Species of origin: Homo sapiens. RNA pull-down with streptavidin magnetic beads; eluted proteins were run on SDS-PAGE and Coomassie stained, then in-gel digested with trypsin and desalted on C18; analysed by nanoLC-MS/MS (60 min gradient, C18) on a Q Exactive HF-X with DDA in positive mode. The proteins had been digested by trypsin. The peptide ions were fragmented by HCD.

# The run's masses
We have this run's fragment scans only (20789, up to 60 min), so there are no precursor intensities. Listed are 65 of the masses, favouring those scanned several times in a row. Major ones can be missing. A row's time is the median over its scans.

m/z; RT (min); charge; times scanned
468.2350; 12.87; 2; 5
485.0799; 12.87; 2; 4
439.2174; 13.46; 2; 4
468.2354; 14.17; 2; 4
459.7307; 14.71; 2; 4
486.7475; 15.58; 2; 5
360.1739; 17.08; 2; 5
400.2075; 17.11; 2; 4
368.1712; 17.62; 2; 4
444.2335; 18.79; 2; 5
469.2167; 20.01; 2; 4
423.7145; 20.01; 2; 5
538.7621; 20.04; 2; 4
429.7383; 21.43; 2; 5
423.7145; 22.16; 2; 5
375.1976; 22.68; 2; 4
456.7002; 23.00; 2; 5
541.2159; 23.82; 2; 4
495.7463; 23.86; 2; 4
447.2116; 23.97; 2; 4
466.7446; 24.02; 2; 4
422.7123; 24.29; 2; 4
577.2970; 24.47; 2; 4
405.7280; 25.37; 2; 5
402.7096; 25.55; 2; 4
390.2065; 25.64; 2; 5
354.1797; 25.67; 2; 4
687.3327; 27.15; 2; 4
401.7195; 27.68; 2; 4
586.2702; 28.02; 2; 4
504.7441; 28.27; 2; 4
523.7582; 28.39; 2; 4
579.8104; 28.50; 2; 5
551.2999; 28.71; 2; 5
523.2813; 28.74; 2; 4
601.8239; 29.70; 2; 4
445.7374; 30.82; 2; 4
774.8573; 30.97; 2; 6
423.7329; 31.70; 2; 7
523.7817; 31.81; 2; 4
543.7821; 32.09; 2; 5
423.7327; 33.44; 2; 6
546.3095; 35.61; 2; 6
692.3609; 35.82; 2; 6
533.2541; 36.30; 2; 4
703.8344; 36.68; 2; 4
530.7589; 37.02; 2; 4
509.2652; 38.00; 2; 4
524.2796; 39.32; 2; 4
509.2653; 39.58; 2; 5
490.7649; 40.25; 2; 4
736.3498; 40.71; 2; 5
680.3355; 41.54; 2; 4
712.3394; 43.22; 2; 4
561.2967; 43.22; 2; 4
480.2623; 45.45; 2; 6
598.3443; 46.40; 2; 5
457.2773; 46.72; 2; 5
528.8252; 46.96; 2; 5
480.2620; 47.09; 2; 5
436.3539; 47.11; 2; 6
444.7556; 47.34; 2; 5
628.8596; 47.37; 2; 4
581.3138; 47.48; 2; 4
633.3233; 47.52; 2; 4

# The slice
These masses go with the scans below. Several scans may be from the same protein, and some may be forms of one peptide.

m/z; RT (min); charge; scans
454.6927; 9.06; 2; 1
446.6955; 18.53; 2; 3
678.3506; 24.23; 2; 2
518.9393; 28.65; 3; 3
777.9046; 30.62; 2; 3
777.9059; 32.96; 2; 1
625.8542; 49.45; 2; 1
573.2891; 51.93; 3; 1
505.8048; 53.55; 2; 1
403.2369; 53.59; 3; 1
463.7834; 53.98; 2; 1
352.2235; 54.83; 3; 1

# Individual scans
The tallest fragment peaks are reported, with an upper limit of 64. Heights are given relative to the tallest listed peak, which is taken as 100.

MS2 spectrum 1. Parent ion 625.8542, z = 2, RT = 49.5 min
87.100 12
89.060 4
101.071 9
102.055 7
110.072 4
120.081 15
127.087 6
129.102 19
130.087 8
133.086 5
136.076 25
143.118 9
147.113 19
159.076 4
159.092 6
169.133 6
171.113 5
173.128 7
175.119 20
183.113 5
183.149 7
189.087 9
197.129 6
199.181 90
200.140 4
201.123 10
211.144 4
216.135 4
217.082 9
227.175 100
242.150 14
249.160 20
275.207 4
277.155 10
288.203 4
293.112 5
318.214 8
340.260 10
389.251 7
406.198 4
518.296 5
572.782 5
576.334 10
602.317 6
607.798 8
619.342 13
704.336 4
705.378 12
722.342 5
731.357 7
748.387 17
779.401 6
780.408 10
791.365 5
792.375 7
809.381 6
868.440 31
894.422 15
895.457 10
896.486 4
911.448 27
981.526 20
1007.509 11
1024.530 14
Sequence: LLIYETEAK[Carbamyl]K
Certainty: 90%
Protein: RNA-binding protein 25 (RBM25, P49756)
Identified fragments: imm E at 102.06, y1-18 at 129.10, y1-17 at 130.09, imm Y at 136.08, y1 at 147.11, a2 at 199.18, b2 at 227.18, internal IY-28 at 249.16, internal IY at 277.16, internal YE at 293.11, y2 at 318.21, b3 at 340.26, y3 at 389.25, internal IYE at 406.20, y4 at 518.30, y5-17 at 602.32, y5 at 619.34, y6-17 at 731.36, y6 at 748.39, y7-17 at 894.42, y7 at 911.45, y8-17 at 1007.51, y8 at 1024.53

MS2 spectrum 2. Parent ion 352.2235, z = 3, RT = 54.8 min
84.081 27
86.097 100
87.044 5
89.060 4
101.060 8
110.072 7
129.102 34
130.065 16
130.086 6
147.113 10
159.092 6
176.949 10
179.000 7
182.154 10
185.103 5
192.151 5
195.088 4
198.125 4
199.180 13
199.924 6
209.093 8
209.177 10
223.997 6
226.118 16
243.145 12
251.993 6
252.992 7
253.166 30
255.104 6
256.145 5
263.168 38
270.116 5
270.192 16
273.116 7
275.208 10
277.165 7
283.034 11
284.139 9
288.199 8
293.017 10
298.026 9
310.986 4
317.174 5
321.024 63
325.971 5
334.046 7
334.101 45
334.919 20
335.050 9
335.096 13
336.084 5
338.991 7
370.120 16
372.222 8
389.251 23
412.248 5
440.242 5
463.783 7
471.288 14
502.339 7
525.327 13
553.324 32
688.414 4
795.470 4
Sequence: IRPWINKK
Certainty: 99%
Protein: RNA-binding protein 25 (RBM25, P49756)
Identified fragments: imm K-17 at 84.08, imm L/I at 86.10, y1-18 at 129.10, y1-17 at 130.09, y1 at 147.11, imm W at 159.09, b2-17 at 253.17, b2 at 270.19, y2 at 275.21, b4^2+ at 277.17, y3-17 at 372.22, y3 at 389.25, internal RPW at 440.24, y7^2+ at 471.29, y4 at 502.34, a4 at 525.33, b4 at 553.32, y5 at 688.41

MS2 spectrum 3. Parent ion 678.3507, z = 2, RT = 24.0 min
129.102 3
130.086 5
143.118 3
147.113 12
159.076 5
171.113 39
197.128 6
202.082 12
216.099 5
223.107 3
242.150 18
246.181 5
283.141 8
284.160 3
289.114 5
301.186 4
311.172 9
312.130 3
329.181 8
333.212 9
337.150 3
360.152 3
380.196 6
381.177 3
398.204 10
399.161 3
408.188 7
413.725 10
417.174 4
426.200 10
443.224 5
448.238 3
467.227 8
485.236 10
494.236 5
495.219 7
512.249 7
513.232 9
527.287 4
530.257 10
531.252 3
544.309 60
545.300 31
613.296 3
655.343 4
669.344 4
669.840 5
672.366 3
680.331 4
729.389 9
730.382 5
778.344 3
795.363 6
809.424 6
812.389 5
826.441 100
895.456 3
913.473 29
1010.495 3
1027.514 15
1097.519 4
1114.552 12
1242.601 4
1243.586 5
Sequence: LGASNSPGQPNSVK
Certainty: 99%
Protein: RNA-binding protein 25 (RBM25, P49756)
Identified fragments: y1-18 at 129.10, y1-17 at 130.09, a2 at 143.12, y1 at 147.11, internal AS at 159.08, b2 at 171.11, internal SN at 202.08, internal GAS at 216.10, b3 at 242.15, y2 at 246.18, internal PGQ at 283.14, internal SNS at 289.11, a4 at 301.19, b4-18 at 311.17, b4 at 329.18, y3 at 333.21, internal ASNS at 360.15, internal PGQP at 380.20, internal PNSV at 398.20, y8^2+ at 413.73, b5-17 at 426.20, b5 at 443.22, y9-18^2+ at 448.24, internal PGQPN at 494.24, b6-18 at 512.25, b6-17 at 513.23, y5-17 at 527.29, b6 at 530.26, y5 at 544.31, y13-17^2+ at 613.30, y6-17 at 655.34, precursor-18^2+ at 669.34, precursor-17^2+ at 669.84, y6 at 672.37, y7 at 729.39, b9-17 at 795.36, b9 at 812.39, y8 at 826.44, y9-18 at 895.46, y9 at 913.47, y10-17 at 1010.50, y10 at 1027.51, y11-17 at 1097.52, y11 at 1114.55, y13 at 1242.60

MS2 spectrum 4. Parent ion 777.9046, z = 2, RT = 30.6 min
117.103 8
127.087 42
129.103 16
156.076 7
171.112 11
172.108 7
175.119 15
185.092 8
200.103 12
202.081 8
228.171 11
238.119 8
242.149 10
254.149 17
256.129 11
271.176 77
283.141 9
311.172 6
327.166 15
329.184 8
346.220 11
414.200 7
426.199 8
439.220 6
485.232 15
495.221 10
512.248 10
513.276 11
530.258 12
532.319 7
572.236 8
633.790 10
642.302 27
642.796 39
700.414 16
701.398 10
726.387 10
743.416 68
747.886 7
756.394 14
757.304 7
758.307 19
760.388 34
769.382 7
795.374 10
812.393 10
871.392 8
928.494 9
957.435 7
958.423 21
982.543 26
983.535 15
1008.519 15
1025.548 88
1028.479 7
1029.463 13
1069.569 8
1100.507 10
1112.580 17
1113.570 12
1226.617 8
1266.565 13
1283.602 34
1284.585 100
Relative to scan 3, the neutral mass is about 199.11 Da heavier. The peaks in common include scan 3's b2, b3, b4, b6 and b9. Shifted by that mass: that scan's y1 to 346.22 (y2 here), y3 to 532.32 (y4 here), y5 to 743.42 (y6 here), y7 to 928.49 (y8 here), y8 to 1025.55 (y9 here).
Sequence: LGASNSPGQPNSVK[Carbamyl]R
Certainty: 90%
Protein: RNA-binding protein 25 (RBM25, P49756)
Identified fragments: b2 at 171.11, y1 at 175.12, b3 at 242.15, internal PGQ at 283.14, b4-18 at 311.17, b4 at 329.18, y2 at 346.22, b5-17 at 426.20, b6-18 at 512.25, y9^2+ at 513.28, b6 at 530.26, y4 at 532.32, y6-17 at 726.39, y6 at 743.42, precursor-17^2+ at 769.38, b9 at 812.39, y8 at 928.49, y9-17 at 1008.52, y9 at 1025.55, y10 at 1112.58, y11 at 1226.62

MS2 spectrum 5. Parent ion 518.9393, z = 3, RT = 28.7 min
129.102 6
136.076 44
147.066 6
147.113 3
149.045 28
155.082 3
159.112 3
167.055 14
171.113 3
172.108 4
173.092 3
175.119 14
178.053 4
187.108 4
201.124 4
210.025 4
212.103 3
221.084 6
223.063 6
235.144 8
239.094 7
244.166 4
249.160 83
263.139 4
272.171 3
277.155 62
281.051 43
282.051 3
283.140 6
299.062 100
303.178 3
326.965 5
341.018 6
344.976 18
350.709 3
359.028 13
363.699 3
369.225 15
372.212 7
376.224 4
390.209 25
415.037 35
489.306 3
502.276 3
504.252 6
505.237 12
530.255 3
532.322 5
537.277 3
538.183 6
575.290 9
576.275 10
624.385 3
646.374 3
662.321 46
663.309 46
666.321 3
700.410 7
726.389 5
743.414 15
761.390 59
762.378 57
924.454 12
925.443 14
Sequence: LGASNSPGQPNSVK[Carbamyl]R
Certainty: 40%
Protein: RNA-binding protein 25 (RBM25, P49756), if the peptide is right
Identified fragments: b2 at 171.11, y1 at 175.12, y6-17^2+ at 363.70, y6^2+ at 372.21, b6 at 530.26, y4 at 532.32, b8-18 at 666.32, y6-17 at 726.39, y6 at 743.41

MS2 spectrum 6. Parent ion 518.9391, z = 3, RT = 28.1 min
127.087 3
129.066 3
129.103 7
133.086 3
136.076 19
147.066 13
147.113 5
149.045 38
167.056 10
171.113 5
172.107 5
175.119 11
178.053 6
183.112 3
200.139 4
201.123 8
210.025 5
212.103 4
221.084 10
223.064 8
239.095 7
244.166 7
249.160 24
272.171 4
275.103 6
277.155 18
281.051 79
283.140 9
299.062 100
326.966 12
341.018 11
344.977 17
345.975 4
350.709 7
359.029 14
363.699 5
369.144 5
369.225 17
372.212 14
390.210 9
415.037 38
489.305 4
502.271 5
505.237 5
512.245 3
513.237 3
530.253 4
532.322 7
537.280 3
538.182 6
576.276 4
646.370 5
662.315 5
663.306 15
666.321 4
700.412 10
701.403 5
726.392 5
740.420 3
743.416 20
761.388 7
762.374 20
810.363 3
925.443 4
Sequence: LGASNSPGQPNSVK[Carbamyl]R
Certainty: 40%
Protein: RNA-binding protein 25 (RBM25, P49756), if the peptide is right
Identified fragments: b2 at 171.11, y1 at 175.12, y6-17^2+ at 363.70, y6^2+ at 372.21, b6-18 at 512.25, b6 at 530.25, y4 at 532.32, y5 at 646.37, b8-18 at 666.32, y6-17 at 726.39, y6 at 743.42

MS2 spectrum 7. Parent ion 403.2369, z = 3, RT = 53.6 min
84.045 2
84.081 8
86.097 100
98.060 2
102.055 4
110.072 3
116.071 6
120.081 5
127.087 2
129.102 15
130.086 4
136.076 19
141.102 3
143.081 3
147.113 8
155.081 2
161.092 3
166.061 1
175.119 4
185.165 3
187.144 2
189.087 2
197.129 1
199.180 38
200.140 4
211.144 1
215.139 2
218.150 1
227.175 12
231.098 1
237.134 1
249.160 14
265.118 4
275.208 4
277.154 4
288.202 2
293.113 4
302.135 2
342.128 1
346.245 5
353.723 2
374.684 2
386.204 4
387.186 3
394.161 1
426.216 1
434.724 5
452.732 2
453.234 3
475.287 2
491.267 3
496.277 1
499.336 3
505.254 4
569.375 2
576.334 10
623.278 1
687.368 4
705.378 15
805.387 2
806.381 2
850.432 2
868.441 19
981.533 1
Compared with scan 1, this peptide measures about 43.00 Da lighter. The peaks in common include scan 1's b2 and y1. Moved by the same mass: scan 1's y2 to 275.21, y3 to 346.25, y4 to 475.29, y5 to 576.33, y6 to 705.38.
Sequence: LLIYETEAKK
Certainty: 99%
Protein: RNA-binding protein 25 (RBM25, P49756)
Identified fragments: imm E-18 at 84.05, imm K-17 at 84.08, imm L/I at 86.10, imm E at 102.06, y1-18 at 129.10, y1-17 at 130.09, imm Y at 136.08, y1 at 147.11, a2 at 199.18, internal AK at 200.14, b2 at 227.18, internal ET at 231.10, internal IY-28 at 249.16, internal YE-28 at 265.12, y2 at 275.21, internal IY at 277.15, internal YE at 293.11, internal TEA at 302.14, y3 at 346.25, internal YET at 394.16, y7^2+ at 434.72, y4 at 475.29, y8^2+ at 491.27, y5 at 576.33, y6-18 at 687.37, y6 at 705.38, y7-18 at 850.43, y7 at 868.44, y8 at 981.53

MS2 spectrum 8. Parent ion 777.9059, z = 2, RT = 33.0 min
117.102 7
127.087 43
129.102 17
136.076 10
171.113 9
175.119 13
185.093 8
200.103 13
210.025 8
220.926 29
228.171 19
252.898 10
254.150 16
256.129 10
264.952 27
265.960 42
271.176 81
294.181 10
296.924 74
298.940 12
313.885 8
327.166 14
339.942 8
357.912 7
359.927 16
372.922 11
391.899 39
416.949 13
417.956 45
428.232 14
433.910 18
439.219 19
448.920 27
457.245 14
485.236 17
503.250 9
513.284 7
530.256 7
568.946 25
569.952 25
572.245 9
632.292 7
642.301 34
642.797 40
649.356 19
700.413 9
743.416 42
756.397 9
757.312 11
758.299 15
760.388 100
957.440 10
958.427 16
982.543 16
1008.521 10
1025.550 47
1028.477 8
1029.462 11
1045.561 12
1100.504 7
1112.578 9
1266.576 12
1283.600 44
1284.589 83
Sequence: LGASNSPGQPNSVK[Carbamyl]R
Certainty: 40%
Protein: RNA-binding protein 25 (RBM25, P49756), if the peptide is right
Identified fragments: b2 at 171.11, y1 at 175.12, y9^2+ at 513.28, b6 at 530.26, y6 at 743.42, y9-17 at 1008.52, y9 at 1025.55, y10 at 1112.58

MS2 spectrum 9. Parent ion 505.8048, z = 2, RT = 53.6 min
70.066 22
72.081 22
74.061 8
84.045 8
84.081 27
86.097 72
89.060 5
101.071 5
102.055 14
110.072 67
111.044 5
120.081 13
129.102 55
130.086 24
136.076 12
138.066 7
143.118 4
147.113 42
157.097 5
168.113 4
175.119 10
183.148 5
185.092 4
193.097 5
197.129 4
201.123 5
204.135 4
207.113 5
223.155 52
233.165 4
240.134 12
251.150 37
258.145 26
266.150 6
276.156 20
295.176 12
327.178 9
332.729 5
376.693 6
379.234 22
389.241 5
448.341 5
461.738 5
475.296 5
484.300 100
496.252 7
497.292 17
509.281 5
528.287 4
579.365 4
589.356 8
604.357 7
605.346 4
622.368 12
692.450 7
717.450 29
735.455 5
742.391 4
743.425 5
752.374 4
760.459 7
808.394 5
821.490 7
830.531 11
Sequence: HIK[Carbamyl]SLIEK
Certainty: 90%
Protein: RNA-binding protein 25 (RBM25, P49756) (or a close relative)
Identified fragments: imm E-18 at 84.05, imm K-17 at 84.08, imm L/I at 86.10, imm E at 102.06, imm H at 110.07, y1-18 at 129.10, y1-17 at 130.09, y1 at 147.11, internal SL at 201.12, a2 at 223.16, b2 at 251.15, y2-18 at 258.15, y2 at 276.16, y3 at 389.24, precursor-17^2+ at 497.29, b4 at 509.28, y5 at 589.36, b5-18 at 604.36, b5-17 at 605.35, b5 at 622.37, b6-18 at 717.45, b6 at 735.46, y6-17 at 743.43, y6 at 760.46

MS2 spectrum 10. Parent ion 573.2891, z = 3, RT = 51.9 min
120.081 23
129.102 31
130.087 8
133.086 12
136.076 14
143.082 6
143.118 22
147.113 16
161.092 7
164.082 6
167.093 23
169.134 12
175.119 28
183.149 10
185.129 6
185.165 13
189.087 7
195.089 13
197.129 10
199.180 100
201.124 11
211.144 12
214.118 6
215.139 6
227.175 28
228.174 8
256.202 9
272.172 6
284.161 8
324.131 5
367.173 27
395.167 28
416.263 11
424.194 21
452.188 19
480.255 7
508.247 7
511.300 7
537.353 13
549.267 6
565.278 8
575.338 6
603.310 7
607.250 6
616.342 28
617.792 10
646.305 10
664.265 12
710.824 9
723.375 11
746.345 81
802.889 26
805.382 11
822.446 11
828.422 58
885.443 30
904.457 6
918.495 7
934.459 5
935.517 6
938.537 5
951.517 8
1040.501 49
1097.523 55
Sequence: LLAEGHPD[Carbamidomethyl]PDAELQR
Certainty: 55%
Also possible: LLAEGHPDPD[Carbamidomethyl]AELQR, probability 10%; LLAEGH[Carbamidomethyl]PDPDAELQR, probability 5%
The doubt is over which residue is modified.
Protein: RNA-binding protein 25 (RBM25, P49756), if the peptide is right
Identified fragments, assuming the first: internal GH-28 at 167.09, y1 at 175.12, internal LA at 185.13, internal GH at 195.09, a2 at 199.18, b2 at 227.18, internal EGH at 324.13, internal AEGH at 395.17, y3 at 416.26, y9^2+ at 549.27, y5 at 616.34, y10^2+ at 617.79, y11^2+ at 646.31, y12^2+ at 710.82, y13^2+ at 746.35, y14^2+ at 802.89, y7 at 828.42, y9 at 1097.52

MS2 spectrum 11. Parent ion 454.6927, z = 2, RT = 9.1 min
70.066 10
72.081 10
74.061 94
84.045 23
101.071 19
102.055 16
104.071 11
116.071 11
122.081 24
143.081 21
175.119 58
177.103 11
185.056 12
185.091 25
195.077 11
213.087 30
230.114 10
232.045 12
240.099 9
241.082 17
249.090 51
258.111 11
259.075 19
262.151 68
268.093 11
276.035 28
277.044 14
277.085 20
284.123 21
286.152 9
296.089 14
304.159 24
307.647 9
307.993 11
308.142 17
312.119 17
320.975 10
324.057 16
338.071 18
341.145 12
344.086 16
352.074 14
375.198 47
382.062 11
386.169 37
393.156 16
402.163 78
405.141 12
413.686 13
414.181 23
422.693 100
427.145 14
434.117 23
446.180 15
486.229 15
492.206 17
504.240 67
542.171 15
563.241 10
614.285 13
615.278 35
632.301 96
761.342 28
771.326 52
Sequence: M[Oxidation]EQEAER
Certainty: 99%
Protein: RNA-binding protein 25 (RBM25, P49756)
Identified fragments: imm E-18 at 84.05, imm Q at 101.07, imm E at 102.06, y1 at 175.12, b2-64 at 213.09, a2 at 249.09, b2-18 at 259.08, b2 at 277.09, y2-18 at 286.15, y2 at 304.16, y5-18^2+ at 307.65, y5-17^2+ at 308.14, b3-64 at 341.15, y3 at 375.20, b3 at 405.14, precursor-64^2+ at 422.69, precursor-17^2+ at 446.18, y4-18 at 486.23, y4 at 504.24, y5-18 at 614.29, y5-17 at 615.28, y5 at 632.30, y6 at 761.34

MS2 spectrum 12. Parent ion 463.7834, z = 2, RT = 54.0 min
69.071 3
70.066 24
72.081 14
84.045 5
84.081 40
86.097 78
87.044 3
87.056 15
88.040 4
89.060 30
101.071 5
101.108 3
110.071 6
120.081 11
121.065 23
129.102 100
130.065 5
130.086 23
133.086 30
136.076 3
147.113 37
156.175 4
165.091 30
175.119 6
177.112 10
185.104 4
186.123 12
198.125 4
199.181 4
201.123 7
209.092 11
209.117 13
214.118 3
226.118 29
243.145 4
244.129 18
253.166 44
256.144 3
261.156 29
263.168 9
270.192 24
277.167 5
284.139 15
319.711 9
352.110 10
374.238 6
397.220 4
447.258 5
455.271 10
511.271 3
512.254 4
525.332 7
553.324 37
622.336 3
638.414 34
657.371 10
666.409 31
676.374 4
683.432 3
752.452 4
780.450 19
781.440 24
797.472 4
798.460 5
Against scan 2, this peptide measures about 128.10 Da lighter. The peaks in common include scan 2's b2, b4, b4^2+ and y1. Moved by the same mass: scan 2's y3 to 261.16 (y2 here), y4 to 374.24 (y3 here).
Sequence: IRPWINK
Certainty: 98%
Protein: RNA-binding protein 25 (RBM25, P49756)
Identified fragments: imm P at 70.07, imm K-17 at 84.08, imm L/I at 86.10, imm N at 87.06, imm K at 101.11, y1-18 at 129.10, y1-17 at 130.09, y1 at 147.11, y2-18 at 243.15, y2-17 at 244.13, b2-17 at 253.17, internal PW-28 at 256.14, y2 at 261.16, b2 at 270.19, b4^2+ at 277.17, internal PW at 284.14, y3 at 374.24, precursor-17^2+ at 455.27, a4 at 525.33, b4 at 553.32, a5 at 638.41, y5 at 657.37, b5 at 666.41, a6 at 752.45, b6 at 780.45

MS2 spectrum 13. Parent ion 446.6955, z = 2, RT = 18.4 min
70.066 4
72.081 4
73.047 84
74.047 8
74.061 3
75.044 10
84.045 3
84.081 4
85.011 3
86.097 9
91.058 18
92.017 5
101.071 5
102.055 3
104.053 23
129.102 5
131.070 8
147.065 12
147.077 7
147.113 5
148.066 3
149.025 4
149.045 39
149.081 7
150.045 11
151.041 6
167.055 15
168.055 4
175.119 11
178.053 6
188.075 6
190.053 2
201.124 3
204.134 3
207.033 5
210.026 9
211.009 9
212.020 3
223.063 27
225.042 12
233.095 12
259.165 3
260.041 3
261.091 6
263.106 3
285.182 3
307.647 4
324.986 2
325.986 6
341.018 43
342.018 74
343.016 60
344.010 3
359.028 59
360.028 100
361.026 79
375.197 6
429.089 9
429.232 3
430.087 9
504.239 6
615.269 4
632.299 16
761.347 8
Compared with scan 11, the neutral mass is about 15.99 Da lighter. The peaks in common include scan 11's y1, y3, y4, y5 and y6. Moved by the same mass: that scan's b2 to 261.09.
Sequence: MEQEAER
Certainty: 90%
Protein: RNA-binding protein 25 (RBM25, P49756)
Identified fragments: imm E-18 at 84.05, imm Q at 101.07, imm E at 102.06, imm M at 104.05, y1 at 175.12, a2 at 233.10, b2 at 261.09, y5-18^2+ at 307.65, y3 at 375.20, y4 at 504.24, y5-17 at 615.27, y5 at 632.30, y6 at 761.35

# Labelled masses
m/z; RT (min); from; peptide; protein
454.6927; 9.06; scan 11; M[Oxidation]EQEAER; RBM25
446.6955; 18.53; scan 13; MEQEAER; RBM25
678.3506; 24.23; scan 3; LGASNSPGQPNSVK; RBM25
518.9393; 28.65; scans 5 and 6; LGASNSPGQPNSVK[Carbamyl]R (only a guess); RBM25, if the peptide is right
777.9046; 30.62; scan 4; LGASNSPGQPNSVK[Carbamyl]R; RBM25
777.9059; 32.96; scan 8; LGASNSPGQPNSVK[Carbamyl]R (only a guess); RBM25, if the peptide is right
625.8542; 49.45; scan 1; LLIYETEAK[Carbamyl]K; RBM25
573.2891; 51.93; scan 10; LLAEGHPD[Carbamidomethyl]PDAELQR (uncertain); RBM25, if the peptide is right
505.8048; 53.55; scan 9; HIK[Carbamyl]SLIEK; RBM25 (or a close relative)
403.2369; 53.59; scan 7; LLIYETEAKK; RBM25
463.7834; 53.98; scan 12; IRPWINK; RBM25
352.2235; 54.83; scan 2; IRPWINKK; RBM25

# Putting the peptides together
- Scans 1, 2, 3, 4, 7, 9, 11, 12 and 13: 7 peptides of RNA-binding protein 25 (RBM25, P49756). These scans cover residues 565-571, 672-686, 737-744, 771-778 and 829-838 of its 843 residues. 1 of the peptides could also come from a close relative. Scans 5, 6, 8 and 10 may belong here too.